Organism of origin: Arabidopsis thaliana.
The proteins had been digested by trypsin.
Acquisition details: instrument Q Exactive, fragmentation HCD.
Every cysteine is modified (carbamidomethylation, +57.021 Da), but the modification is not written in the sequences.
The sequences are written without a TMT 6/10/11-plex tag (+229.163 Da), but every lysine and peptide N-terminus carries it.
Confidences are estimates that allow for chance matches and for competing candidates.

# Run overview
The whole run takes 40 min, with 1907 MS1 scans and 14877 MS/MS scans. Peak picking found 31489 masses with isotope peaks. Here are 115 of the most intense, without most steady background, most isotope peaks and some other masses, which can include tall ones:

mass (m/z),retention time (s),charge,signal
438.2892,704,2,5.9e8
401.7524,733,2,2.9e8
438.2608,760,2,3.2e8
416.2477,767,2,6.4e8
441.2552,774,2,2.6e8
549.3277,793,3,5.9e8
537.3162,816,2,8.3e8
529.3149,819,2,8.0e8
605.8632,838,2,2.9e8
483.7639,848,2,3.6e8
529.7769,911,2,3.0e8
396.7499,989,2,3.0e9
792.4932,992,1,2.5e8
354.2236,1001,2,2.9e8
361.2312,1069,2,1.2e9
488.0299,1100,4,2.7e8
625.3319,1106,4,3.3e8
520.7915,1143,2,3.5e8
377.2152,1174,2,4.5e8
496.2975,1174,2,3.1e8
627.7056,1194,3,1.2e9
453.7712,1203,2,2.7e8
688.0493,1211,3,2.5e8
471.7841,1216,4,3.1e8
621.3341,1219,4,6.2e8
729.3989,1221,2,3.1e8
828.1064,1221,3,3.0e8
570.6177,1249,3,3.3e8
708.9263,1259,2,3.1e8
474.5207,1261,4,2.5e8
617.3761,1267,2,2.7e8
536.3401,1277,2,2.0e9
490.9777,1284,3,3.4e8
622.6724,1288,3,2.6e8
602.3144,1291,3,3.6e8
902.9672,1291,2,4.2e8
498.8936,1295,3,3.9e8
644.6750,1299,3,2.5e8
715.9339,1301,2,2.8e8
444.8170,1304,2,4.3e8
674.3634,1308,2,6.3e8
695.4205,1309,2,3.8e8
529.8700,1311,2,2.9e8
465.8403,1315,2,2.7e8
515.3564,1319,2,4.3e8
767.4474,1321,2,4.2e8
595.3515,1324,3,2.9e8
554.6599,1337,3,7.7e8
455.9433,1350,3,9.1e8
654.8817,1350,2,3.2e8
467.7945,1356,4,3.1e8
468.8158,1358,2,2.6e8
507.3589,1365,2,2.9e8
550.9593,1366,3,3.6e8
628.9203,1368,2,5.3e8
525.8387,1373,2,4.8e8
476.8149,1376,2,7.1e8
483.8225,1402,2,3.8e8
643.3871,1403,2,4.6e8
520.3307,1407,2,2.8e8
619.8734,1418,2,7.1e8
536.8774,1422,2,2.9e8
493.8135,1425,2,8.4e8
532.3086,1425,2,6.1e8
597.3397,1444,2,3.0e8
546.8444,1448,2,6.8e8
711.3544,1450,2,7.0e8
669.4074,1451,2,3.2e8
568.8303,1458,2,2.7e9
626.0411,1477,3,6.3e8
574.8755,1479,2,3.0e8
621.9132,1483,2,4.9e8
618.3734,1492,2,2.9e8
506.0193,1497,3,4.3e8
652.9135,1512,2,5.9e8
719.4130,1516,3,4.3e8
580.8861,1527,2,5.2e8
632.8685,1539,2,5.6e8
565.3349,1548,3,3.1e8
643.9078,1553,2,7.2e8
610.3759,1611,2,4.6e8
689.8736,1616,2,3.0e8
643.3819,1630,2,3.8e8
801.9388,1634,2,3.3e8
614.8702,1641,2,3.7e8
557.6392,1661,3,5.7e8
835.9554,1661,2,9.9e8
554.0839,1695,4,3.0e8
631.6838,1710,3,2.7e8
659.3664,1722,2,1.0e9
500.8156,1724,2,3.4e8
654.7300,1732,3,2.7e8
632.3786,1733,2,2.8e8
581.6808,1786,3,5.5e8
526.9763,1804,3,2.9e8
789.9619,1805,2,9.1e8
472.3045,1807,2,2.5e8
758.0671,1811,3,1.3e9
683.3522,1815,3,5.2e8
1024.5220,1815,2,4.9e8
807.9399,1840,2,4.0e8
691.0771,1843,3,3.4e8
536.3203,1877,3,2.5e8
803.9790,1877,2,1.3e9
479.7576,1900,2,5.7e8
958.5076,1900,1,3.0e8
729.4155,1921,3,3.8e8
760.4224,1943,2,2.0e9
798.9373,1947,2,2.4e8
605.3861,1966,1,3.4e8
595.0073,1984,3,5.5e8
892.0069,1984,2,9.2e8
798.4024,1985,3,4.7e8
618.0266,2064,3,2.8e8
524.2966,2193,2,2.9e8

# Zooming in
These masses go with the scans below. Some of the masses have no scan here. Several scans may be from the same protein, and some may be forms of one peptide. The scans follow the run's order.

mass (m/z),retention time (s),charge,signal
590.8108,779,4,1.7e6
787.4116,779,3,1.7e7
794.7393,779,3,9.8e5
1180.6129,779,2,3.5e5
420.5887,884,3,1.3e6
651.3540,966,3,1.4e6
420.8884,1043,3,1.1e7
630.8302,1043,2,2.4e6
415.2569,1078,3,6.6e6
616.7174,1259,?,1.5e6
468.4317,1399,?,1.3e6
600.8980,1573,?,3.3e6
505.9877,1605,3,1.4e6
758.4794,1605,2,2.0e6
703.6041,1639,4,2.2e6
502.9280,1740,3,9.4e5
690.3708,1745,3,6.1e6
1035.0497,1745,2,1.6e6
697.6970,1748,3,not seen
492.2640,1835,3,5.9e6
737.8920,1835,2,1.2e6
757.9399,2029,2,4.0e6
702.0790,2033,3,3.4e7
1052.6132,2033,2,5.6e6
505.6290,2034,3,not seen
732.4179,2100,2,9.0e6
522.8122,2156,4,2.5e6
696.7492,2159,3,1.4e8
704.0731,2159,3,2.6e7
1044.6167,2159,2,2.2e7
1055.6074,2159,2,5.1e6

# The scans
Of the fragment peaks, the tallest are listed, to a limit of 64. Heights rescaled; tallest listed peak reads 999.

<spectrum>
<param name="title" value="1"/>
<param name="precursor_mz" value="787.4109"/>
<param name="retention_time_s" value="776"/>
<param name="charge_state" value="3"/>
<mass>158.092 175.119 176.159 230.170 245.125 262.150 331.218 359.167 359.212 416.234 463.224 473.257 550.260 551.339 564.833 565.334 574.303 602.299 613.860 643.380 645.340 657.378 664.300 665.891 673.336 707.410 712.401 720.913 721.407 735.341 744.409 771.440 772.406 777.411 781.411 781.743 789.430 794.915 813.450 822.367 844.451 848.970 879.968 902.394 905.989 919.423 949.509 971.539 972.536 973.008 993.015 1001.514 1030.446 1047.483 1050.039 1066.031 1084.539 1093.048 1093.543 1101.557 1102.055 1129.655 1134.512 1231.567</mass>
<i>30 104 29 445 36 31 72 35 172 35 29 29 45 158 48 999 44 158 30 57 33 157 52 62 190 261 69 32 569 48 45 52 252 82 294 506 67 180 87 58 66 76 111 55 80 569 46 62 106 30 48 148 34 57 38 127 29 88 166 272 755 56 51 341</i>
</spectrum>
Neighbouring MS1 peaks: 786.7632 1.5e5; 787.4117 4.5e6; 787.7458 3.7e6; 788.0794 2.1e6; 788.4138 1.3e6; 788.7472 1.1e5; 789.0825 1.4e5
Assignments: {"158.092": "y1-17", "175.119": "y1", "230.170": "whole tag", "245.125": "y2-17", "262.150": "y2", "331.218": "a1", "359.167": "y3-17", "359.212": "b1", "416.234": "b2", "463.224": "y4", "473.257": "b3", "550.260": "y5", "565.334": "b7(2+)", "574.303": "a4", "602.299": "b4", "613.860": "b8(2+)", "645.340": "a5", "657.378": "b9(2+)", "664.300": "y6", "673.336": "b5", "712.401": "b10-18(2+)", "721.407": "b10(2+)", "735.341": "y7", "744.409": "a6", "772.406": "b6", "781.411": "precursor-18(3+)", "781.743": "precursor-17(3+)", "794.915": "y13(2+)", "813.450": "b12(2+)", "822.367": "y8", "844.451": "y14(2+)", "848.970": "b13(2+)", "879.968": "y15(2+)", "902.394": "y9-17", "905.989": "b14(2+)", "919.423": "y9", "949.509": "b15(2+)", "973.008": "y17(2+)", "993.015": "b16(2+)", "1001.514": "y18(2+)", "1030.446": "y10-17", "1047.483": "y10", "1050.039": "b17(2+)", "1129.655": "b7", "1134.512": "y11", "1231.567": "y12"}
ID: EGGEAVKPSQPSANSSNSR, probability 99%
Protein: Translation initiation factor IF-2, chloroplastic (At1g17220, Q9SHI1)

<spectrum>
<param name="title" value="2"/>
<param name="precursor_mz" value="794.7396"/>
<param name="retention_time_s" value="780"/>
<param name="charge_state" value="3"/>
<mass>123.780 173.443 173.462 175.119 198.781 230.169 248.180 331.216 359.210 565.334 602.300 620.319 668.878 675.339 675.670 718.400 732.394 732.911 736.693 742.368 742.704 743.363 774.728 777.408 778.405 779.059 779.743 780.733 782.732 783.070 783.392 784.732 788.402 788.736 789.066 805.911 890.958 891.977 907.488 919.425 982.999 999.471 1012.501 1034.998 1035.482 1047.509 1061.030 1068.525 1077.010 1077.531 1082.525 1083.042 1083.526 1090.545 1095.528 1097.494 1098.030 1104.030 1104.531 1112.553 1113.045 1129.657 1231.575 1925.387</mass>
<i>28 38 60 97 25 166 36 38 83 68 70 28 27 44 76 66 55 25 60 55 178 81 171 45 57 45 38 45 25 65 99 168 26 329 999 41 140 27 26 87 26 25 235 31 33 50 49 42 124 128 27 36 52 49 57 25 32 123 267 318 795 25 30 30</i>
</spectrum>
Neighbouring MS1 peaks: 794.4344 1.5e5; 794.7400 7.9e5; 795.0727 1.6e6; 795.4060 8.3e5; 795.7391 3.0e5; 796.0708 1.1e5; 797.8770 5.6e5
Assignments: none
ID: not identified

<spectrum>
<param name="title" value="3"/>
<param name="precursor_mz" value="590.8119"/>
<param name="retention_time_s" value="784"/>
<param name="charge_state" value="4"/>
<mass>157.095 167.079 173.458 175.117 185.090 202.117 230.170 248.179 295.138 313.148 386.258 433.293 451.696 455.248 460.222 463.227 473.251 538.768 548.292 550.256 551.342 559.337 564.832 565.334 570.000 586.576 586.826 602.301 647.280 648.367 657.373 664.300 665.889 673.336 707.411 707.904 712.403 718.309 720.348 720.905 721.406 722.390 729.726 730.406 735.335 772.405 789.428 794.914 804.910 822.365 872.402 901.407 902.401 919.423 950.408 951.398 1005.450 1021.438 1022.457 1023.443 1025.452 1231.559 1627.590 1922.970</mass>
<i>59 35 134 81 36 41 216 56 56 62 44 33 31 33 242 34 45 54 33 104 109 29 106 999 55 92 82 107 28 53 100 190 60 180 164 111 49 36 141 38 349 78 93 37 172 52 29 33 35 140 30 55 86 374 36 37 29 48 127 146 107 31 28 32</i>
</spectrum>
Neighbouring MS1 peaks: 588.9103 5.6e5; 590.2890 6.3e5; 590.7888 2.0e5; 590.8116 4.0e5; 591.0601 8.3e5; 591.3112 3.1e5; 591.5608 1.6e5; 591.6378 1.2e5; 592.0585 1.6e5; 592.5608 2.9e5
The same neutral mass as scan 1, at another charge and at about the same time. The peaks in common include scan 1's y4, y5, y6, y7, y8, y9, y12 and y13(2+).
Assignments: {"157.095": "int. PS-28", "167.079": "int. PS-18", "175.117": "y1", "185.090": "int. PS", "230.170": "whole tag", "295.138": "int. PSQ-18", "313.148": "int. PSQ", "451.696": "y9-17(2+)", "455.248": "b3-18", "460.222": "y9(2+)", "463.227": "y4", "473.251": "b3", "550.256": "y5", "565.334": "b7(2+)", "602.301": "b4", "647.280": "y6-17", "648.367": "b9-18(2+)", "657.373": "b9(2+)", "664.300": "y6", "673.336": "b5", "712.403": "b10-18(2+)", "718.309": "y7-17", "721.406": "b10(2+)", "735.335": "y7", "772.405": "b6", "794.914": "y13(2+)", "822.365": "y8", "901.407": "y9-18", "902.401": "y9-17", "919.423": "y9", "1231.559": "y12"}
ID: EGGEAVKPSQPSANSSNSR, probability 99%
Protein: Translation initiation factor IF-2, chloroplastic (At1g17220, Q9SHI1)

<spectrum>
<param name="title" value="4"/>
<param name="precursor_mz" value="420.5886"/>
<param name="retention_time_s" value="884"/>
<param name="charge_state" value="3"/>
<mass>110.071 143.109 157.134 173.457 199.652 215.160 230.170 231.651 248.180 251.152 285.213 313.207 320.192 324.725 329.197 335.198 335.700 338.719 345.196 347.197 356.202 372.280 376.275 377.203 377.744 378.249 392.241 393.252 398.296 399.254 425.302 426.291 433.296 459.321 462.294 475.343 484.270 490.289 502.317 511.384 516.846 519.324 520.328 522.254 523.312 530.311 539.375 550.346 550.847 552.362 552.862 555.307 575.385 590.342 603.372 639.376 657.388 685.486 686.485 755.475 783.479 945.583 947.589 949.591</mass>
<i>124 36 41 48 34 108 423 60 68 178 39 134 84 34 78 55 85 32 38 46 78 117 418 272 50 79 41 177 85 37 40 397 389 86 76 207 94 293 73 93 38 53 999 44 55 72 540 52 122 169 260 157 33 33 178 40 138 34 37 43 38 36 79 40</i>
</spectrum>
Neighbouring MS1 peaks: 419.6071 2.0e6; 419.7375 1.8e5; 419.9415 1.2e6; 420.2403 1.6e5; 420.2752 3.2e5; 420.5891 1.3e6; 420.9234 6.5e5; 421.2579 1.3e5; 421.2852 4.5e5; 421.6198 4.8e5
Assignments: {"110.071": "Imm-H", "230.170": "whole tag", "320.192": "y4-18(2+)", "329.197": "y4(2+)", "376.275": "y1", "377.203": "b1", "399.254": "precursor-64(3+)", "426.291": "b2-64", "433.296": "y2", "462.294": "a2", "490.289": "b2", "502.317": "y3-18", "520.328": "y3", "539.375": "b3-64", "603.372": "b3", "639.376": "y4-18", "657.388": "y4"}
ID: M[Oxidation]ILHSGK, probability 99%
Protein: Protein DCL homolog, chloroplastic (DCL, Q9C642)

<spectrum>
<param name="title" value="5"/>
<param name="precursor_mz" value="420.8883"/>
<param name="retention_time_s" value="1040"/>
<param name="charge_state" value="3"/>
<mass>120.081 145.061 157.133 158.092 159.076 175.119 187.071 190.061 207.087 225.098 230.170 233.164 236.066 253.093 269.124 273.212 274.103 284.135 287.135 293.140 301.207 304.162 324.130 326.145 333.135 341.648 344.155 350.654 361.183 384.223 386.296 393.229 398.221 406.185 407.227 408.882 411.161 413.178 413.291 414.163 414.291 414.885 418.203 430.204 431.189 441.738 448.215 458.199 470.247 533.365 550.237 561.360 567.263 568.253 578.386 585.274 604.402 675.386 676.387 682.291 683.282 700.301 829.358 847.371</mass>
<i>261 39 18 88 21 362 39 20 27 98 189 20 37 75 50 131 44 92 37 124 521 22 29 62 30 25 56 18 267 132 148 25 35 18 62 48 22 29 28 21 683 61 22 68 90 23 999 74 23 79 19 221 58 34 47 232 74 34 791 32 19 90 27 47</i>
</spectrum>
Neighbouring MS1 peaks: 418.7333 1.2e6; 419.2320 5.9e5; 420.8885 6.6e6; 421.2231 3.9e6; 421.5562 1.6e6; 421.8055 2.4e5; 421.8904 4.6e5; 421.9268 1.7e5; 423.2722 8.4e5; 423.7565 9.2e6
Assignments: {"120.081": "Imm-F", "145.061": "int. SG", "158.092": "y1-17", "159.076": "int. GE-28", "175.119": "y1", "187.071": "int. GE", "207.087": "int. HS-18", "225.098": "int. HS", "230.170": "whole tag", "253.093": "int. DH", "273.212": "a1", "274.103": "int. SGE", "284.135": "y5-18(2+)", "287.135": "y2-17", "293.140": "y5(2+)", "301.207": "b1", "304.162": "y2", "341.648": "y6-18(2+)", "344.155": "y3-17", "350.654": "y6(2+)", "361.183": "y3", "386.296": "a2", "398.221": "b5-18(2+)", "407.227": "b5(2+)", "411.161": "int. HSGE", "414.291": "b2", "414.885": "precursor-18(3+)", "430.204": "y4-18", "431.189": "y4-17", "441.738": "b6-18(2+)", "448.215": "y4", "470.247": "b7-18(2+)", "533.365": "a3", "561.360": "b3", "567.263": "y5-18", "568.253": "y5-17", "585.274": "y5", "676.387": "b4", "682.291": "y6-18", "700.301": "y6", "829.358": "y7-18", "847.371": "y7"}
ID: ALFDHSGER, probability 99%
Protein: Translation initiation factor IF-2, chloroplastic (At1g17220, Q9SHI1)

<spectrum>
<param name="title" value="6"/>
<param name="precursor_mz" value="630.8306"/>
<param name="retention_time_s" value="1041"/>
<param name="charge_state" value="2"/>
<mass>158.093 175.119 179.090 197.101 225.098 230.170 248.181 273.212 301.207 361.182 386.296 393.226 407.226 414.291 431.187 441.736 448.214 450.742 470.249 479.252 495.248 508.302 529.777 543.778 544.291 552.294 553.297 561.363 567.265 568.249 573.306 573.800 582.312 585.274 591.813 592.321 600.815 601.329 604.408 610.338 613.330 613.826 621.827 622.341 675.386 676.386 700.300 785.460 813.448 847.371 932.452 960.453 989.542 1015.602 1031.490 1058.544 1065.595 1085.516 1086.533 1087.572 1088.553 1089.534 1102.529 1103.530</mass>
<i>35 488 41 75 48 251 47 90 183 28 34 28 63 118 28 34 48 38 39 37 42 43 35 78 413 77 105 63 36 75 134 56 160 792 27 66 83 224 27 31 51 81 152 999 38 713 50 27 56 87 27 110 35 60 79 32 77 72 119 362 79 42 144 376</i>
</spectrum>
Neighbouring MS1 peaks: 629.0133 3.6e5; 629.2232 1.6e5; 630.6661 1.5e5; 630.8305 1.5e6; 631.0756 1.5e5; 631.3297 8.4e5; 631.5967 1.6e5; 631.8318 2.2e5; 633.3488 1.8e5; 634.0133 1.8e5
Same neutral mass as scan 5, in a different charge state and at about the same time. Shared peaks include scan 5's b4, b5(2+), y1, y3, y4, y5, y6 and y7.
Assignments: {"158.093": "y1-17", "175.119": "y1", "197.101": "int. HS-28", "225.098": "int. HS", "230.170": "whole tag", "273.212": "a1", "301.207": "b1", "361.182": "y3", "386.296": "a2", "407.226": "b5(2+)", "414.291": "b2", "431.187": "y4-17", "441.736": "b6-18(2+)", "448.214": "y4", "450.742": "b6(2+)", "470.249": "b7-18(2+)", "479.252": "b7(2+)", "543.778": "b8(2+)", "561.363": "b3", "567.265": "y5-18", "568.249": "y5-17", "585.274": "y5", "621.827": "precursor-18(2+)", "676.386": "b4", "700.300": "y6", "813.448": "b5", "847.371": "y7", "960.453": "y8", "1058.544": "a8", "1086.533": "b8"}
ID: ALFDHSGER, probability 99%
Protein: Translation initiation factor IF-2, chloroplastic (At1g17220, Q9SHI1)

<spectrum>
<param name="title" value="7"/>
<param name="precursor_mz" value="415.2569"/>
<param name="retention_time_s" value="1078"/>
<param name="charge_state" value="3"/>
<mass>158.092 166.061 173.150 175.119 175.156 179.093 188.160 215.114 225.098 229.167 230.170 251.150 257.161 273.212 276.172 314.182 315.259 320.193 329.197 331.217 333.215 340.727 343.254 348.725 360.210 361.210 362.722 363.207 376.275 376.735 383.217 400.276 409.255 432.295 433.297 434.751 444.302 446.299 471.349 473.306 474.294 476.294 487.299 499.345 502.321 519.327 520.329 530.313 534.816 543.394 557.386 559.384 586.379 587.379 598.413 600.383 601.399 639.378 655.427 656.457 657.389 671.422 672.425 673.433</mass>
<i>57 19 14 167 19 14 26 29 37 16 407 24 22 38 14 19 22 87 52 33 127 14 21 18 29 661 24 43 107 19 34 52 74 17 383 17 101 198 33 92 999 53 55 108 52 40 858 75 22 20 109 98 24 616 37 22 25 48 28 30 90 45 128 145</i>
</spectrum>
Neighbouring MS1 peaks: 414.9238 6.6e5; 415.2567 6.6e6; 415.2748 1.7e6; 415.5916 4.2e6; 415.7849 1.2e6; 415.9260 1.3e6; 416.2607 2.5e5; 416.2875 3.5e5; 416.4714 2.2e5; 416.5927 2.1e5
Compared with scan 4, the neutral mass is about 16.00 Da lighter. Recurring here: scan 4's y1, y2, y3, y4 and y4(2+). Shifted by that mass: that scan's b1 to 361.210, b2 to 474.294, b3 to 587.379.
Assignments: {"225.098": "int. HS", "230.170": "whole tag", "251.150": "int. LH", "320.193": "y4-18(2+)", "329.197": "y4(2+)", "333.215": "a1", "361.210": "b1", "362.722": "b4(2+)", "376.275": "y1", "376.735": "y5-18(2+)", "409.255": "precursor-18(3+)", "433.297": "y2", "434.751": "b6(2+)", "446.299": "a2", "474.294": "b2", "502.321": "y3-18", "520.329": "y3", "559.384": "a3", "587.379": "b3", "639.378": "y4-18", "657.389": "y4"}
ID: MILHSGK, probability 99%
Protein: Protein DCL homolog, chloroplastic (DCL, Q9C642)

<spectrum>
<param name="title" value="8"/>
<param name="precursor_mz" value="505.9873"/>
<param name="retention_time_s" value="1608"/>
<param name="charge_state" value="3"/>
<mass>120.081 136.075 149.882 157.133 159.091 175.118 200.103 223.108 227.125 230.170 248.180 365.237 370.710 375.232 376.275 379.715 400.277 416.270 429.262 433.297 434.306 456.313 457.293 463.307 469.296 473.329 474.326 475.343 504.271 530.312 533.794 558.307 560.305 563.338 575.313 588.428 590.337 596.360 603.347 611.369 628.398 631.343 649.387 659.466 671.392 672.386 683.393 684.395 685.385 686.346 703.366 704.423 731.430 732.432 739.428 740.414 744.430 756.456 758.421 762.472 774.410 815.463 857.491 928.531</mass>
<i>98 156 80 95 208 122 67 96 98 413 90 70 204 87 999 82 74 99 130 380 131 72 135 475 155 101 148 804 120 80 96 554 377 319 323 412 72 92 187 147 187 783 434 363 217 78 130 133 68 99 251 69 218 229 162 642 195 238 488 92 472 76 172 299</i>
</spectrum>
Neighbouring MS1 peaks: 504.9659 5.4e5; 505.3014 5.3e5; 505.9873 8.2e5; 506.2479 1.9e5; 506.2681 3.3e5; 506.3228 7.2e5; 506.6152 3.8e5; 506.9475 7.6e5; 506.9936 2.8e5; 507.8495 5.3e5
Assignments: {"230.170": "whole tag", "376.275": "y1", "429.262": "b2", "475.343": "y2", "530.312": "a3", "558.307": "b3", "588.428": "y3", "659.466": "y4", "671.392": "b4", "740.414": "b5-18", "758.421": "b5", "857.491": "b6", "928.531": "b7"}
ID: AQEISVALVK, probability 95%
Protein: Serine carboxypeptidase-like 50 (SCPL50, Q9M9Q6)
Probable co-eluting peptide: SVFPAVSYGK [z=3] - b2 416.270, y2 433.297, b3 563.338, y3 596.360, y4 683.393, b5 731.430

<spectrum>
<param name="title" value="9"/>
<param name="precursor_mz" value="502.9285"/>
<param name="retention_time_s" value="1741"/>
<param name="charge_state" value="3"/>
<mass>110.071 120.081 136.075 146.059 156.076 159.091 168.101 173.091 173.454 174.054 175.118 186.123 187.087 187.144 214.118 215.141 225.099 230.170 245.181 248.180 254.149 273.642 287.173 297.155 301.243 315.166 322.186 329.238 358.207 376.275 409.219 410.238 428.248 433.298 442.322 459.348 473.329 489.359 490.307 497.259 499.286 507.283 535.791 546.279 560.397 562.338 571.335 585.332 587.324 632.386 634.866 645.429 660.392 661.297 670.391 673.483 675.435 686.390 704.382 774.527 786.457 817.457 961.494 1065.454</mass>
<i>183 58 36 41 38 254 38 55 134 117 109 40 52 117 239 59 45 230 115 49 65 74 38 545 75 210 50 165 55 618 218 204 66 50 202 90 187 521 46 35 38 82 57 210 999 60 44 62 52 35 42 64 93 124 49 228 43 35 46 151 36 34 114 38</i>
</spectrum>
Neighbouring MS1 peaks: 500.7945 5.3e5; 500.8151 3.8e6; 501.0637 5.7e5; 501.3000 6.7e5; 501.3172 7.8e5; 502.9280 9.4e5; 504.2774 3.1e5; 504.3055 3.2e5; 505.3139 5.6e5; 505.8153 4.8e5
Assignments: {"110.071": "Imm-H", "120.081": "Imm-F", "159.091": "Imm-W", "175.118": "y1", "230.170": "whole tag", "273.642": "y4(2+)", "301.243": "a1", "322.186": "y2", "329.238": "b1", "409.219": "y3", "442.322": "b2", "546.279": "y4", "660.392": "b3", "961.494": "b5", "1065.454": "y7"}
ID: VLW[Dioxidation]WDHSFR, probability 85%
Protein: hypothetical protein (AT9943_LOCUS12726, A0A7G2ERH4)

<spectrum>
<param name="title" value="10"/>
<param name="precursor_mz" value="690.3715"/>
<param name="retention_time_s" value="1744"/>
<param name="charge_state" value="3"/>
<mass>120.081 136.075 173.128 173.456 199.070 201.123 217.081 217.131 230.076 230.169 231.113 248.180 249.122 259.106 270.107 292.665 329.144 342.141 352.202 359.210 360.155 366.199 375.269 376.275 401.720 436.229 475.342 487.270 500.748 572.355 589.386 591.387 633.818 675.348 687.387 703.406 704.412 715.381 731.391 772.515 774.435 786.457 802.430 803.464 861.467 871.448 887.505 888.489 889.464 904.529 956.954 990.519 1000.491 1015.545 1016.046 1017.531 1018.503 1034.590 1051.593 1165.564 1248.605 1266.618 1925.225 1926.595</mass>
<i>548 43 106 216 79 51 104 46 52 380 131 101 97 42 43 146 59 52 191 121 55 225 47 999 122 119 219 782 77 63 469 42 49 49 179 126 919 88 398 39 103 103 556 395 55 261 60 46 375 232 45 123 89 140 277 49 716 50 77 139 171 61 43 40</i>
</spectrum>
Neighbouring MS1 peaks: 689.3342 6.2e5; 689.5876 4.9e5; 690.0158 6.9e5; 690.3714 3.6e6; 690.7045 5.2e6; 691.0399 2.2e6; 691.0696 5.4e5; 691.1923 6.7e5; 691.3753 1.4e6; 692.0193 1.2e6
Assignments: {"120.081": "Imm-F", "173.128": "int. TV-28", "199.070": "int. SE-18", "201.123": "int. TV", "217.081": "int. SE", "230.076": "int. DN", "230.169": "whole tag", "231.113": "int. FT-18", "249.122": "int. FT", "329.144": "int. VDN", "359.210": "b1", "376.275": "y1", "475.342": "y2", "487.270": "b2", "572.355": "y3-17", "589.386": "y3", "687.387": "y4-17", "704.412": "y4", "731.391": "b4", "774.435": "a5", "786.457": "y5-17", "802.430": "b5", "861.467": "a6", "871.448": "b6-18", "887.505": "y6-17", "889.464": "b6", "904.529": "y6", "1000.491": "b7-18", "1018.503": "b7", "1051.593": "y7", "1165.564": "b8", "1248.605": "b9-18", "1266.618": "b9"}
ID: EQPFASEFTVDNVK, probability 99%
Protein: Cytochrome P450 83A1 (CYP83A1, P48421)

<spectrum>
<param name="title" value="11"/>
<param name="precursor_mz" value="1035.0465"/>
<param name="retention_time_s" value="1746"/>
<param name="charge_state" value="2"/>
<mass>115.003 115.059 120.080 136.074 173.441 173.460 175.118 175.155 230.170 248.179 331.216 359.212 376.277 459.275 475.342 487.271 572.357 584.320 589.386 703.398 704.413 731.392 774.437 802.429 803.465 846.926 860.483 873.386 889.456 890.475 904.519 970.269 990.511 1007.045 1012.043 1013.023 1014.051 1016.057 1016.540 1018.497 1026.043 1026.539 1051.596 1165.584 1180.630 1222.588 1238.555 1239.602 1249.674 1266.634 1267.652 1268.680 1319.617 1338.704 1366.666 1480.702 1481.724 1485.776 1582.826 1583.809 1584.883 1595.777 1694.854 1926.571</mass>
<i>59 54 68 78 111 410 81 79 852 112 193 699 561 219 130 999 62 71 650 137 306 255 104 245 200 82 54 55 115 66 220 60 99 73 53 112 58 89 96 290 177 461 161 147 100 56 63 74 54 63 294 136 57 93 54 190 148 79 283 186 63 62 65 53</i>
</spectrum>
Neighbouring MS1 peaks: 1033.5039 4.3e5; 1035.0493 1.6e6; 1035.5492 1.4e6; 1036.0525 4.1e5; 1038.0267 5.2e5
Same neutral mass as scan 10, at another charge and at about the same time. The peaks in common include that scan's b8, b9, y1, y2, y3, y4, y6 and y7.
Assignments: {"120.080": "Imm-F", "230.170": "whole tag", "331.216": "a1", "359.212": "b1", "376.277": "y1", "459.275": "a2", "475.342": "y2", "487.271": "b2", "572.357": "y3-17", "584.320": "b3", "589.386": "y3", "703.398": "a4", "704.413": "y4", "731.392": "b4", "774.437": "a5", "802.429": "b5", "889.456": "b6", "904.519": "y6", "990.511": "a7", "1018.497": "b7", "1026.043": "precursor-18(2+)", "1026.539": "precursor-17(2+)", "1051.596": "y7", "1165.584": "b8", "1180.630": "y8", "1249.674": "y9-18", "1266.634": "b9", "1267.652": "y9", "1338.704": "y10", "1480.702": "b11", "1485.776": "y11", "1582.826": "y12"}
ID: EQPFASEFTVDNVK, probability 99%
Protein: Cytochrome P450 83A1 (CYP83A1, P48421)

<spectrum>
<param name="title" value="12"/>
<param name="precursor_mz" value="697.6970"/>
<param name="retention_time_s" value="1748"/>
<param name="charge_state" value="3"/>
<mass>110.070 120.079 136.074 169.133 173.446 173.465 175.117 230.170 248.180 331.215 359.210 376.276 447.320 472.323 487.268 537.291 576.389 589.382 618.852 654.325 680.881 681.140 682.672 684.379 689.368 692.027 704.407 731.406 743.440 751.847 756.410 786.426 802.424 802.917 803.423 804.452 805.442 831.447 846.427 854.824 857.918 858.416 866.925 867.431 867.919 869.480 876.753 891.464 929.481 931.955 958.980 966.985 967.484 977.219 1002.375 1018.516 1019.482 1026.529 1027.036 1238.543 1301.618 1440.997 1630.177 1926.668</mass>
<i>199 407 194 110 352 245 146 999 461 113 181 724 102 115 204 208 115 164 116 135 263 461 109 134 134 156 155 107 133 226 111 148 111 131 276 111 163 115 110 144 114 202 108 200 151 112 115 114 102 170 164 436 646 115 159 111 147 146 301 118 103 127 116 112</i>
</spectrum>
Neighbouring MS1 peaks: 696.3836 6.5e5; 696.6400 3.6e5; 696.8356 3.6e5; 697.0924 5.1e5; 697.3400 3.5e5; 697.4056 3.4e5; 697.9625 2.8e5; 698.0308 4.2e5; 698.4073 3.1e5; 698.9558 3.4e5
Relative to scan 10, the neutral mass is about 21.98 Da heavier. The peaks in common include scan 10's b1, b2, b4, b5, b7, y1 and y3.
Assignments: {"120.079": "Imm-F", "230.170": "whole tag", "331.215": "a1", "359.210": "b1", "376.276": "y1", "487.268": "b2", "537.291": "y7(2+)", "589.382": "y3", "692.027": "precursor-17(3+)", "731.406": "b4", "802.424": "b5", "802.917": "y12(2+)", "857.918": "y13-18(2+)", "858.416": "y13-17(2+)", "866.925": "y13(2+)", "867.431": "y13(2+) iso1", "1018.516": "b7"}
ID: EQPFASEFTVDNVK with a sodium ion in place of a proton (+21.982 Da); the site is not settled, probability 90%
Protein: Cytochrome P450 83A1 (CYP83A1, P48421)

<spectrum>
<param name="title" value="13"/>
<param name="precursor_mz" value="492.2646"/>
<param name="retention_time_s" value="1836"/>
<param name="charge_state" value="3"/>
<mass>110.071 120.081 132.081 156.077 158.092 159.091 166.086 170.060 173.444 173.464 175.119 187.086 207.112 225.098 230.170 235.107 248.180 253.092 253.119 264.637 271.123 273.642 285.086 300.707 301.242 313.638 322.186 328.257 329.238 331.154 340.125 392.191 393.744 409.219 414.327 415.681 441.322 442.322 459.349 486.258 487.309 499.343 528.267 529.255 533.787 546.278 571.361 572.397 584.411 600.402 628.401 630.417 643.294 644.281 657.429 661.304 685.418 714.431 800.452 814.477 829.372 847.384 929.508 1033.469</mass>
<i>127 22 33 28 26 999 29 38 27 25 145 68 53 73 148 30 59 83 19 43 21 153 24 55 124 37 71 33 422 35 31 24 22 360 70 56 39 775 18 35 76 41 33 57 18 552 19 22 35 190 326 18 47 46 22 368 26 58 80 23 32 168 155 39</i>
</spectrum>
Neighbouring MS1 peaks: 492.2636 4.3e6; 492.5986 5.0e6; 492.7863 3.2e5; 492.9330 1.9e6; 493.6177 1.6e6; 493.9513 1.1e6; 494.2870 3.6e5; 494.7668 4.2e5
Against scan 9, the neutral mass is about 31.99 Da lighter. Shared peaks include that scan's b1, b2, y1, y2, y3, y4 and y4(2+). Moved by the same mass: scan 9's b3 to 628.401, b5 to 929.508, y7 to 1033.469.
Assignments: {"110.071": "Imm-H", "120.081": "Imm-F", "158.092": "y1-17", "159.091": "Imm-W", "175.119": "y1", "207.112": "int. SF-28", "225.098": "int. HS", "230.170": "whole tag", "235.107": "int. SF", "253.092": "int. DH", "264.637": "y4-18(2+)", "273.642": "y4(2+)", "301.242": "a1", "322.186": "y2", "329.238": "b1", "331.154": "y5(2+)", "340.125": "int. DHS", "392.191": "y3-17", "409.219": "y3", "414.327": "a2", "415.681": "y6-17(2+)", "442.322": "b2", "486.258": "precursor-18(3+)", "528.267": "y4-18", "529.255": "y4-17", "533.787": "b6(2+)", "546.278": "y4", "600.402": "a3", "628.401": "b3", "643.294": "y5-18", "644.281": "y5-17", "661.304": "y5", "814.477": "b4", "829.372": "y6-18", "847.384": "y6", "929.508": "b5", "1033.469": "y7"}
ID: VLWWDHSFR, probability 99%
Protein: hypothetical protein (AT9943_LOCUS12726, A0A7G2ERH4)

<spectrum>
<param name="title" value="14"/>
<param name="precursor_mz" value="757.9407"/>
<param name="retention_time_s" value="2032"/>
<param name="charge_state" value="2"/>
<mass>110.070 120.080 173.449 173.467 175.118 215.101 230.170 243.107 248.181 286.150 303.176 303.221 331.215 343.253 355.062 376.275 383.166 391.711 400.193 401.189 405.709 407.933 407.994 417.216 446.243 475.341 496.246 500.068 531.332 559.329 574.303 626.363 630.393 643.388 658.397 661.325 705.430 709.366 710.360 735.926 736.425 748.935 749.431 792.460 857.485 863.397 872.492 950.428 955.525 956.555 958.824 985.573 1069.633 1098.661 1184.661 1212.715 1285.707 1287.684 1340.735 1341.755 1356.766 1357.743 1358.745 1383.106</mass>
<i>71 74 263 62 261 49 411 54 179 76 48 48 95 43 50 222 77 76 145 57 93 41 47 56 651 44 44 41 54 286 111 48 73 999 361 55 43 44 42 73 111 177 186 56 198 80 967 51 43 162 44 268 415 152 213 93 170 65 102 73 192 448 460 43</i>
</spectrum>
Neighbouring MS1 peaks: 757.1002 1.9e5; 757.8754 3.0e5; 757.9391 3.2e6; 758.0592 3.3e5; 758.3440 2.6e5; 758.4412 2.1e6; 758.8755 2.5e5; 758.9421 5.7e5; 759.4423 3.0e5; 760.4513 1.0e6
Assignments: {"175.118": "y1", "215.101": "int. VD", "230.170": "whole tag", "243.107": "int. NQ", "286.150": "y2-17", "303.176": "y2", "303.221": "a1", "331.215": "b1", "400.193": "y3-17", "417.216": "y3", "446.243": "b2", "531.332": "a3", "559.329": "b3", "626.363": "y5-17", "643.388": "y5", "658.397": "b4", "748.935": "precursor-18(2+)", "749.431": "precursor-17(2+)", "857.485": "y7", "872.492": "b6", "956.555": "y8", "985.573": "b7", "1069.633": "y9", "1098.661": "b8", "1184.661": "y10", "1212.715": "b9"}
ID: TDLVVDLLNQR, probability 99%
Protein: Serine carboxypeptidase-like 50 (SCPL50, Q9M9Q6)

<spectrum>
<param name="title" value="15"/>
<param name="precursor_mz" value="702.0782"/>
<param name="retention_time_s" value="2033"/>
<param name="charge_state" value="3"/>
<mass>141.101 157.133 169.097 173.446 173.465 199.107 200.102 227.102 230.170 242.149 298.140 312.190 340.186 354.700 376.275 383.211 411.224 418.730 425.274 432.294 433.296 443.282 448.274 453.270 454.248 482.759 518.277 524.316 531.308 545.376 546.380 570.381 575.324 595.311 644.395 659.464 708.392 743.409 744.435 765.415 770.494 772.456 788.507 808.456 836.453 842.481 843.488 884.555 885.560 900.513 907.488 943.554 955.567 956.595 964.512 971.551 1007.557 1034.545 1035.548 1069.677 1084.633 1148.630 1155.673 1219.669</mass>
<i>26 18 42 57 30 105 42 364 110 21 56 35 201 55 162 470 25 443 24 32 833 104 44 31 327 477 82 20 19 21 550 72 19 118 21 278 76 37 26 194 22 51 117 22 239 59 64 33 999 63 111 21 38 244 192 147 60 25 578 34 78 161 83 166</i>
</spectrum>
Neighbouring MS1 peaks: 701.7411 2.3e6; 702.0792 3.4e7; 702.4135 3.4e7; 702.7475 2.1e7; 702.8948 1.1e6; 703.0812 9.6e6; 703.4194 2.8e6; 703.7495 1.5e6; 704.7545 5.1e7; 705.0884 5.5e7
Assignments: {"141.101": "int. AP-28", "169.097": "int. AP", "199.107": "int. PE-28", "200.102": "int. GAA", "227.102": "int. PE", "230.170": "whole tag", "242.149": "int. LGA", "298.140": "int. APE", "340.186": "int. PEI", "376.275": "y1", "411.224": "int. IAPE", "433.296": "y2", "443.282": "y6(2+)", "448.274": "b2", "453.270": "int. PEIL", "531.308": "b3-64", "546.380": "y3", "595.311": "b3", "644.395": "b4-64", "659.464": "y4", "708.392": "b4", "765.415": "b5", "770.494": "y5-18", "772.456": "b6-64", "788.507": "y5", "808.456": "a6", "836.453": "b6", "843.488": "b7-64", "885.560": "y6", "900.513": "b8-64", "907.488": "b7", "956.595": "y7", "964.512": "b8", "971.551": "b9-64", "1007.557": "a9", "1035.548": "b9", "1069.677": "y8", "1084.633": "b10-64", "1148.630": "b10", "1155.673": "b11-64", "1219.669": "b11"}
ID: FAM[Oxidation]LGAAGAIAPEILGK, probability 99%
Protein: Photosystem I chlorophyll a/b-binding protein 3-1, chloroplastic (LHCA3, Q9SY97)

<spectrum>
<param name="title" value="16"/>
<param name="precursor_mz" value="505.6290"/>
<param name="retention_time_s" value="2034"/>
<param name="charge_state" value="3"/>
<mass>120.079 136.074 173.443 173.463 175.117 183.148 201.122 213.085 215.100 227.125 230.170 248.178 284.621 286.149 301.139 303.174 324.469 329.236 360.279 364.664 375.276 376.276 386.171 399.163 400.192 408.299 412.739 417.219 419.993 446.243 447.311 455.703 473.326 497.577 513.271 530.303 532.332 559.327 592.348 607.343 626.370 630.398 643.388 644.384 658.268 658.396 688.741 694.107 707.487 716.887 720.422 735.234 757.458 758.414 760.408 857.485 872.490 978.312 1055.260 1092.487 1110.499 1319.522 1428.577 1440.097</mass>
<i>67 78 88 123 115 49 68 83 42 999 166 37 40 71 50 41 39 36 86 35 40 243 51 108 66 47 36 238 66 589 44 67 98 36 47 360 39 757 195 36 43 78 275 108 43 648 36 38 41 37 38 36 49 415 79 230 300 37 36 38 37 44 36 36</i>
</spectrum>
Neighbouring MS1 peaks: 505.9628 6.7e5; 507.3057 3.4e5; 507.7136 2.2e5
Same neutral mass as scan 14, at another charge and at about the same time. Recurring here: scan 14's b3, b4, b6, y1, y2, y3, y5 and y7.
Assignments: {"175.117": "y1", "215.100": "int. VD", "230.170": "whole tag", "286.149": "y2-17", "303.174": "y2", "400.192": "y3-17", "417.219": "y3", "446.243": "b2", "513.271": "y4-17", "530.303": "y4", "559.327": "b3", "630.398": "a4", "643.388": "y5", "658.396": "b4", "757.458": "b5", "758.414": "y6", "857.485": "y7", "872.490": "b6"}
ID: TDLVVDLLNQR, probability 99%
Protein: Serine carboxypeptidase-like 50 (SCPL50, Q9M9Q6)

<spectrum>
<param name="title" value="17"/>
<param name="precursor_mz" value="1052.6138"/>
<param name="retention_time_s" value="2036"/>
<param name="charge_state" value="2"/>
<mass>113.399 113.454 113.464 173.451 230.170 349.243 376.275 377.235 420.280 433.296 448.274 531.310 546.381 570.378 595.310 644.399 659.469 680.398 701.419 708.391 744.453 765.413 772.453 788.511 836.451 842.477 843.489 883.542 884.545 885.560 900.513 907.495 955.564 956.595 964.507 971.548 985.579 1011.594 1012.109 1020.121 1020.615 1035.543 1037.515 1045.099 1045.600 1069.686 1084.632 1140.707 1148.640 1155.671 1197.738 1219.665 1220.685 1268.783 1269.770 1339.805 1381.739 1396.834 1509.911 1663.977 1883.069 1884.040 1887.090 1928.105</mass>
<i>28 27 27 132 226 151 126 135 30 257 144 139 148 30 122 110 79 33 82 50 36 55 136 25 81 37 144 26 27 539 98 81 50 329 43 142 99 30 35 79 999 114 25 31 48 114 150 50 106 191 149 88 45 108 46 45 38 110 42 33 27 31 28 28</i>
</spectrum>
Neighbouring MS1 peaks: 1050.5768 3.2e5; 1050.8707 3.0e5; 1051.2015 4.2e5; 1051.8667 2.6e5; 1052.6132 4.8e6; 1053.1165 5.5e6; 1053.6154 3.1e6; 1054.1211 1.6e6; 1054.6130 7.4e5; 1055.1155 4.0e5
Same neutral mass as scan 15, at another charge and at about the same time. Recurring here: that scan's y1, y2, y3, y4, y5, y6, y7 and y8.
Assignments: {"230.170": "whole tag", "349.243": "a1", "376.275": "y1", "377.235": "b1", "420.280": "a2", "433.296": "y2", "448.274": "b2", "531.310": "b3-64", "546.381": "y3", "595.310": "b3", "644.399": "b4-64", "659.469": "y4", "680.398": "a4", "701.419": "b5-64", "708.391": "b4", "765.413": "b5", "772.453": "b6-64", "788.511": "y5", "836.451": "b6", "843.489": "b7-64", "885.560": "y6", "900.513": "b8-64", "907.495": "b7", "956.595": "y7", "964.507": "b8", "971.548": "b9-64", "1020.615": "precursor-64(2+)", "1035.543": "b9", "1069.686": "y8", "1084.632": "b10-64", "1140.707": "y9", "1148.640": "b10", "1155.671": "b11-64", "1197.738": "y10", "1219.665": "b11", "1268.783": "y11", "1339.805": "y12", "1396.834": "y13", "1509.911": "y14"}
ID: FAM[Oxidation]LGAAGAIAPEILGK, probability 99%
Protein: Photosystem I chlorophyll a/b-binding protein 3-1, chloroplastic (LHCA3, Q9SY97)

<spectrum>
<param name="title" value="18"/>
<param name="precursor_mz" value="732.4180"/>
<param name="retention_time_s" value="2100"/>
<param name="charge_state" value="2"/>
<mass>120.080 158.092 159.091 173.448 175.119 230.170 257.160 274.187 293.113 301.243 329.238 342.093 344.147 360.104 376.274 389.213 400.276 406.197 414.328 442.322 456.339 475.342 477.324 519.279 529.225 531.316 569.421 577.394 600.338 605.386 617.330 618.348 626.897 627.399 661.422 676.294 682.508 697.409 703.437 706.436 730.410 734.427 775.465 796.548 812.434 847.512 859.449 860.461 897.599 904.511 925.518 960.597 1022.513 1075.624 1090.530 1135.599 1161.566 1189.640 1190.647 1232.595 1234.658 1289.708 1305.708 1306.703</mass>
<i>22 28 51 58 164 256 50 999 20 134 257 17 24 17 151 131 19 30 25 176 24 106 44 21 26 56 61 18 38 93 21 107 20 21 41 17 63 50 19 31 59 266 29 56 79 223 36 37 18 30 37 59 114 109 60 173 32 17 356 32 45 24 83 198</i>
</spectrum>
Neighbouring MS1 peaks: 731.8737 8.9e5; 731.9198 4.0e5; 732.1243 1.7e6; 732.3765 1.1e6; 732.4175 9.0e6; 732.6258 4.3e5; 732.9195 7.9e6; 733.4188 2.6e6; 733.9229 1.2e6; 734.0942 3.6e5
Assignments: {"158.092": "y1-17", "175.119": "y1", "230.170": "whole tag", "257.160": "y2-17", "274.187": "y2", "293.113": "int. YE", "301.243": "a1", "329.238": "b1", "344.147": "int. IDD", "389.213": "y3", "406.197": "int. IYE", "414.328": "a2", "442.322": "b2", "519.279": "int. IYEL", "577.394": "a3", "605.386": "b3", "617.330": "y5", "706.436": "a4", "730.410": "y6", "734.427": "b4", "847.512": "b5", "859.449": "y7", "960.597": "b6", "1022.513": "y8", "1075.624": "b7", "1135.599": "y9", "1190.647": "b8", "1289.708": "b9"}
ID: VIYELIDDVR, probability 99%
Protein: Translation initiation factor IF-2, chloroplastic (At1g17220, Q9SHI1)

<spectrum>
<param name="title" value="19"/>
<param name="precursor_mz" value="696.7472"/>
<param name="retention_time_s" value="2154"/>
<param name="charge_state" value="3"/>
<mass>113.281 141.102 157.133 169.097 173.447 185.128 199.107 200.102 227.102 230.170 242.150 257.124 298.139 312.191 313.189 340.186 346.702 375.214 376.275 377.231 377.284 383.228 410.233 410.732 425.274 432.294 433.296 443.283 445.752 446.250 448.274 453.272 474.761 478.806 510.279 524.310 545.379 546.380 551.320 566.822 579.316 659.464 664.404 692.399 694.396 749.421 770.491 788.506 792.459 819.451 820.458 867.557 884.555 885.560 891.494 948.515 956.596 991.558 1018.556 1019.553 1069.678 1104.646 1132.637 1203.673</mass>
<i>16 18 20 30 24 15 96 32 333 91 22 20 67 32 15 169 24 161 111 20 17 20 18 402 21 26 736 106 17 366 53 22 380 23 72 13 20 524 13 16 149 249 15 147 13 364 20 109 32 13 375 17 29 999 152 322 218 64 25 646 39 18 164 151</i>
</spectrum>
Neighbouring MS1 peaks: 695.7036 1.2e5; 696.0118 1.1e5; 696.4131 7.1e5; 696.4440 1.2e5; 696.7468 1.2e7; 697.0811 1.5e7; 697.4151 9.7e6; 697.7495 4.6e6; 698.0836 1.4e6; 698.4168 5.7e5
Against scan 15, the neutral mass is about 15.99 Da lighter. Recurring here: scan 15's y2, y3, y4, y5, y6, y6(2+), y7 and y8. Moved by the same mass: that scan's b3 to 579.316, b4 to 692.399, b5 to 749.421, b6 to 820.458, b7 to 891.494.
Assignments: {"141.102": "int. AP-28", "157.133": "int. AI-28", "169.097": "int. AP", "185.128": "int. AI", "199.107": "int. PE-28", "200.102": "int. GAA", "227.102": "int. PE", "230.170": "whole tag", "242.150": "int. LGA", "257.124": "int. GAAG", "298.139": "int. APE", "313.189": "int. LGAA", "340.186": "int. PEI", "376.275": "y1", "433.296": "y2", "443.283": "y6(2+)", "448.274": "b2", "453.272": "int. PEIL", "478.806": "y7(2+)", "546.380": "y3", "551.320": "a3", "579.316": "b3", "659.464": "y4", "664.404": "a4", "692.399": "b4", "749.421": "b5", "770.491": "y5-18", "788.506": "y5", "792.459": "a6", "820.458": "b6", "867.557": "y6-18", "885.560": "y6", "891.494": "b7", "948.515": "b8", "956.596": "y7", "991.558": "a9", "1019.553": "b9", "1069.678": "y8", "1104.646": "a10", "1132.637": "b10", "1203.673": "b11"}
ID: FAMLGAAGAIAPEILGK, probability 99%
Protein: Photosystem I chlorophyll a/b-binding protein 3-1, chloroplastic (LHCA3, Q9SY97)

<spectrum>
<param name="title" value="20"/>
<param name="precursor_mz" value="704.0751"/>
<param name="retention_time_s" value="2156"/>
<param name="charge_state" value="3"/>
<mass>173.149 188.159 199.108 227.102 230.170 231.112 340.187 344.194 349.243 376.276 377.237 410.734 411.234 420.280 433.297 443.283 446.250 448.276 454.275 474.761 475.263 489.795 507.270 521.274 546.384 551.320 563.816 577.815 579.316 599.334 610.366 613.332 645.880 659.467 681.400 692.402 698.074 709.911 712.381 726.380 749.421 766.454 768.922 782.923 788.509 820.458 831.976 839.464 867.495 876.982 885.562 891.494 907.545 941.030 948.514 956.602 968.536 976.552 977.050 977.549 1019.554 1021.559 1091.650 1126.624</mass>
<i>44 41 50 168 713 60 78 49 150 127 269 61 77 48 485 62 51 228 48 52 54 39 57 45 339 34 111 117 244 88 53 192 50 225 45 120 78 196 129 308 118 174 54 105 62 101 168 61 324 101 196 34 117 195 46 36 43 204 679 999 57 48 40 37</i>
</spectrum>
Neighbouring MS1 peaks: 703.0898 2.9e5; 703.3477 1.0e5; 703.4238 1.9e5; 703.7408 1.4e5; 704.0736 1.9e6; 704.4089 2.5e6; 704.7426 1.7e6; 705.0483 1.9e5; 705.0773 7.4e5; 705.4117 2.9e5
Compared with scan 19, the neutral mass is about 21.98 Da heavier. The peaks in common include that scan's b6, b7, b8, b9, y1, y2, y3 and y4. Shifted by that mass, divided by the ion's charge: scan 19's y6 to 907.545, y6(2+) to 454.275, y7(2+) to 489.795.
Assignments: {"230.170": "whole tag", "349.243": "a1", "376.276": "y1", "377.237": "b1", "420.280": "a2", "433.297": "y2", "448.276": "b2", "454.275": "y6(2+)", "489.795": "y7(2+)", "546.384": "y3", "551.320": "a3", "579.316": "b3", "610.366": "y10(2+)", "645.880": "y11(2+)", "659.467": "y4", "681.400": "y12(2+)", "692.402": "b4", "698.074": "precursor-18(3+)", "709.911": "y13(2+)", "749.421": "b5", "766.454": "y14(2+)", "820.458": "b6", "831.976": "y15(2+)", "867.495": "y16(2+)", "891.494": "b7", "907.545": "y6", "948.514": "b8", "1019.554": "b9"}
ID: FAMLGAAGAIAPEILGK with a sodium ion in place of a proton (+21.982 Da) (unlocalised), probability 90%
Protein: Photosystem I chlorophyll a/b-binding protein 3-1, chloroplastic (LHCA3, Q9SY97)

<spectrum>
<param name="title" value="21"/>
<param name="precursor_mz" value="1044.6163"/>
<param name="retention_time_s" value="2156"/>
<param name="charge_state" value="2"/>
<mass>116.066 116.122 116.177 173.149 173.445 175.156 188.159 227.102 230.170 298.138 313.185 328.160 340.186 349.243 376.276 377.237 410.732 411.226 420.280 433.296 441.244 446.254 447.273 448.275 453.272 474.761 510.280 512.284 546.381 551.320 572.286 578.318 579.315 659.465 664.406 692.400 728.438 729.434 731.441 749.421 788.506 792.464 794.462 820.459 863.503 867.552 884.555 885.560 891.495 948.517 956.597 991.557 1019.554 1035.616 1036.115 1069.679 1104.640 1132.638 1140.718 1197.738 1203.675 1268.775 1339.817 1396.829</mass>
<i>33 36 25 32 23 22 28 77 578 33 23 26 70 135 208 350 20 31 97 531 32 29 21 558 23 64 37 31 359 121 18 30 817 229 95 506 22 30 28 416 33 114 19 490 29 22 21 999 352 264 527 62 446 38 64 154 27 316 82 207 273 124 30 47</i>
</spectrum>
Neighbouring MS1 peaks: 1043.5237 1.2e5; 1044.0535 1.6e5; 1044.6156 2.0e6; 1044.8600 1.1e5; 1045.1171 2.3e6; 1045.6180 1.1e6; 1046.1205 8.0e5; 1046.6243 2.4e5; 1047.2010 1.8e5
Same neutral mass as scan 19, in a different charge state and at about the same time. The peaks in common include scan 19's y1, y2, y3, y4, y5, y6, y7 and y8.
Assignments: {"227.102": "int. PE", "230.170": "whole tag", "298.138": "int. APE", "313.185": "int. LGAA", "340.186": "int. PEI", "349.243": "a1", "376.276": "y1", "377.237": "b1", "411.226": "int. IAPE", "420.280": "a2", "433.296": "y2", "448.275": "b2", "453.272": "int. PEIL", "546.381": "y3", "551.320": "a3", "579.315": "b3", "659.465": "y4", "664.406": "a4", "692.400": "b4", "749.421": "b5", "788.506": "y5", "792.464": "a6", "820.459": "b6", "863.503": "a7", "867.552": "y6-18", "885.560": "y6", "891.495": "b7", "948.517": "b8", "956.597": "y7", "991.557": "a9", "1019.554": "b9", "1035.616": "precursor-18(2+)", "1036.115": "precursor-18(2+) iso1", "1069.679": "y8", "1104.640": "a10", "1132.638": "b10", "1140.718": "y9", "1197.738": "y10", "1203.675": "b11", "1268.775": "y11", "1339.817": "y12", "1396.829": "y13"}
ID: FAMLGAAGAIAPEILGK, probability 99%
Protein: Photosystem I chlorophyll a/b-binding protein 3-1, chloroplastic (LHCA3, Q9SY97)

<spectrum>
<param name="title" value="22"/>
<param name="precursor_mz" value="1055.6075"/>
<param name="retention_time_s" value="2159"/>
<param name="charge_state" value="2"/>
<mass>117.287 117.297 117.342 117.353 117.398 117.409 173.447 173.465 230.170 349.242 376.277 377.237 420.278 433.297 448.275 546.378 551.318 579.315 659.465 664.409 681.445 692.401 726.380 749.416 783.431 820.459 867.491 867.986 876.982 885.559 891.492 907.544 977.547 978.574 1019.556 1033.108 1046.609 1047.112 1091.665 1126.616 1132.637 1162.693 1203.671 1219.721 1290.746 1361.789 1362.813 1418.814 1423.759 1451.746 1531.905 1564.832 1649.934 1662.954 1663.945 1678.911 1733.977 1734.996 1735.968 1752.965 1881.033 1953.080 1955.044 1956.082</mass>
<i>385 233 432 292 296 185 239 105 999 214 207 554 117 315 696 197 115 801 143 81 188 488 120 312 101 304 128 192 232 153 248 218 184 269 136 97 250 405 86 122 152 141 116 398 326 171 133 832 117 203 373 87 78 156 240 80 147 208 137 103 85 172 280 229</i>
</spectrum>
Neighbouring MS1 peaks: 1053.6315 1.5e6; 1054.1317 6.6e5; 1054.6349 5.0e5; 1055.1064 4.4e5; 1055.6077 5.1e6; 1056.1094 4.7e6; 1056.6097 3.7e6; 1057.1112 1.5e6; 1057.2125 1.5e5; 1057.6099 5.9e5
Same neutral mass as scan 20, at another charge and at about the same time. Recurring here: scan 20's b7, b9, y1, y2, y3, y4, y6 and y16(2+).
Assignments: {"230.170": "whole tag", "349.242": "a1", "376.277": "y1", "377.237": "b1", "420.278": "a2", "433.297": "y2", "448.275": "b2", "546.378": "y3", "551.318": "a3", "579.315": "b3", "659.465": "y4", "692.401": "b4", "749.416": "b5", "820.459": "b6", "867.491": "y16(2+)", "867.986": "y16(2+) iso1", "891.492": "b7", "907.544": "y6", "978.574": "y7", "1019.556": "b9", "1046.609": "precursor-18(2+)", "1047.112": "precursor-17(2+)", "1091.665": "y8", "1132.637": "b10", "1162.693": "y9", "1203.671": "b11", "1219.721": "y10", "1290.746": "y11", "1361.789": "y12", "1418.814": "y13", "1423.759": "a13", "1451.746": "b13", "1531.905": "y14", "1564.832": "b14", "1662.954": "y15", "1663.945": "y15 iso1", "1733.977": "y16"}
ID: FAMLGAAGAIAPEILGK with a sodium ion in place of a proton (+21.982 Da); the site is not settled, probability 90%
Protein: Photosystem I chlorophyll a/b-binding protein 3-1, chloroplastic (LHCA3, Q9SY97)

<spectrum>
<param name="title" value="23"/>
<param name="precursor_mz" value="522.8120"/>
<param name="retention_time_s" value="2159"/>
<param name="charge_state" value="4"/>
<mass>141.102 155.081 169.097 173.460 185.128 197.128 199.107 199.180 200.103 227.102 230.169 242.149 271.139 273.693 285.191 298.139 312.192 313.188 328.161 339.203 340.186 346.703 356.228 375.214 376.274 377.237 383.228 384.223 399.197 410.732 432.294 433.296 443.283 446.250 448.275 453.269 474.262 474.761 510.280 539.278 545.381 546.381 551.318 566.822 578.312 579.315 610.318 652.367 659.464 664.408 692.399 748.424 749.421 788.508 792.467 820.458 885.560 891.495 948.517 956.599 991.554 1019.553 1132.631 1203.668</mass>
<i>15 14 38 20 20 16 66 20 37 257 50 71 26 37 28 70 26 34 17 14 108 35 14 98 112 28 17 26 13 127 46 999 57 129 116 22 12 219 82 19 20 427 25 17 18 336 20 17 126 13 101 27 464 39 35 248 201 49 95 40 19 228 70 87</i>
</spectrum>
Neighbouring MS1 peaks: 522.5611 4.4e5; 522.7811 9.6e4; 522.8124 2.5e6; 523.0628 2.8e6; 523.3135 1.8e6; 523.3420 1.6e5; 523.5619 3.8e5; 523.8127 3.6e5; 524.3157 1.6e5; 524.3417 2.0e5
Same neutral mass as scan 21, in a different charge state and at about the same time. Recurring here: scan 21's b11, y1, y2, y3, y4, y5, y6 and y7.
Assignments: {"141.102": "int. AP-28", "169.097": "int. AP", "185.128": "int. AI", "199.107": "int. PE-28", "200.103": "int. GAA", "227.102": "int. PE", "230.169": "whole tag", "242.149": "int. LGA", "271.139": "int. AAGA", "273.693": "y3(2+)", "298.139": "int. APE", "313.188": "int. LGAA", "340.186": "int. PEI", "376.274": "y1", "377.237": "b1", "433.296": "y2", "443.283": "y6(2+)", "448.275": "b2", "453.269": "int. PEIL", "546.381": "y3", "551.318": "a3", "579.315": "b3", "659.464": "y4", "664.408": "a4", "692.399": "b4", "749.421": "b5", "788.508": "y5", "792.467": "a6", "820.458": "b6", "885.560": "y6", "891.495": "b7", "948.517": "b8", "956.599": "y7", "991.554": "a9", "1019.553": "b9", "1132.631": "b10", "1203.668": "b11"}
ID: FAMLGAAGAIAPEILGK, probability 99%
Protein: Photosystem I chlorophyll a/b-binding protein 3-1, chloroplastic (LHCA3, Q9SY97)

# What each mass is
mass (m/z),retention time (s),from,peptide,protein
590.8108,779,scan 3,EGGEAVKPSQPSANSSNSR,At1g17220
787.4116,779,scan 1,EGGEAVKPSQPSANSSNSR,At1g17220
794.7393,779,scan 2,unknown,-
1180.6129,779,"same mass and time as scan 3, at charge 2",EGGEAVKPSQPSANSSNSR,At1g17220
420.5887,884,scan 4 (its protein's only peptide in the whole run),M[Oxidation]ILHSGK,DCL (rests on one peptide)
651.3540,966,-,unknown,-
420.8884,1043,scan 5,ALFDHSGER,At1g17220
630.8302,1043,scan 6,ALFDHSGER,At1g17220
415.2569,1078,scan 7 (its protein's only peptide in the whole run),MILHSGK,DCL (rests on one peptide)
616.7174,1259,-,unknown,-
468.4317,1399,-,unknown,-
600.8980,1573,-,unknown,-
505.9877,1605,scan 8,AQEISVALVK,SCPL50
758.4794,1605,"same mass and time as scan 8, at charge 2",AQEISVALVK,SCPL50
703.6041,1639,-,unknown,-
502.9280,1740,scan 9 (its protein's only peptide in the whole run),VLW[Dioxidation]WDHSFR,hypothetical protein (A0A7G2ERH4) (rests on one peptide)
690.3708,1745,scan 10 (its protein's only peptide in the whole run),EQPFASEFTVDNVK,CYP83A1 (rests on one peptide)
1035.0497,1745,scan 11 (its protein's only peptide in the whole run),EQPFASEFTVDNVK,CYP83A1 (rests on one peptide)
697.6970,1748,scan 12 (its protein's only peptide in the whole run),"EQPFASEFTVDNVK and a sodium ion in place of a proton (+21.982 Da), position not fixed by the fragments",CYP83A1 (rests on one peptide)
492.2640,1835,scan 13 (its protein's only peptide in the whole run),VLWWDHSFR,hypothetical protein (A0A7G2ERH4) (rests on one peptide)
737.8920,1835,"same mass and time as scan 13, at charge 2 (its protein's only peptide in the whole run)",VLWWDHSFR,hypothetical protein (A0A7G2ERH4) (rests on one peptide)
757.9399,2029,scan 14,TDLVVDLLNQR,SCPL50
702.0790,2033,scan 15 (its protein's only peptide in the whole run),FAM[Oxidation]LGAAGAIAPEILGK,LHCA3 (rests on one peptide)
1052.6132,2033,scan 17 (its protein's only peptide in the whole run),FAM[Oxidation]LGAAGAIAPEILGK,LHCA3 (rests on one peptide)
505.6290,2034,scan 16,TDLVVDLLNQR,SCPL50
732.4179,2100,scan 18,VIYELIDDVR,At1g17220
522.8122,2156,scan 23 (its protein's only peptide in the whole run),FAMLGAAGAIAPEILGK,LHCA3 (rests on one peptide)
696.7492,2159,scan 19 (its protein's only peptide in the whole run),FAMLGAAGAIAPEILGK,LHCA3 (rests on one peptide)
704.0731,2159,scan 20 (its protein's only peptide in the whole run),"FAMLGAAGAIAPEILGK plus a sodium ion in place of a proton (+21.982 Da), site not determined",LHCA3 (rests on one peptide)
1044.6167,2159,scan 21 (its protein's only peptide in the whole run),FAMLGAAGAIAPEILGK,LHCA3 (rests on one peptide)
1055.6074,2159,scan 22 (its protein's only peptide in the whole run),FAMLGAAGAIAPEILGK + a sodium ion in place of a proton (+21.982 Da) (site open),LHCA3 (rests on one peptide)

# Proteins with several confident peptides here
- Scans 1, 3, 5, 6 and 18: 3 peptides of Translation initiation factor IF-2, chloroplastic (At1g17220, Q9SHI1). These scans cover residues 170-188, 722-730 and 892-901 of its 1026 residues.
- Scans 8, 14 and 16: 2 peptides of Serine carboxypeptidase-like 50 (SCPL50, Q9M9Q6). These scans cover residues 234-243 and 281-291 of its 444 residues.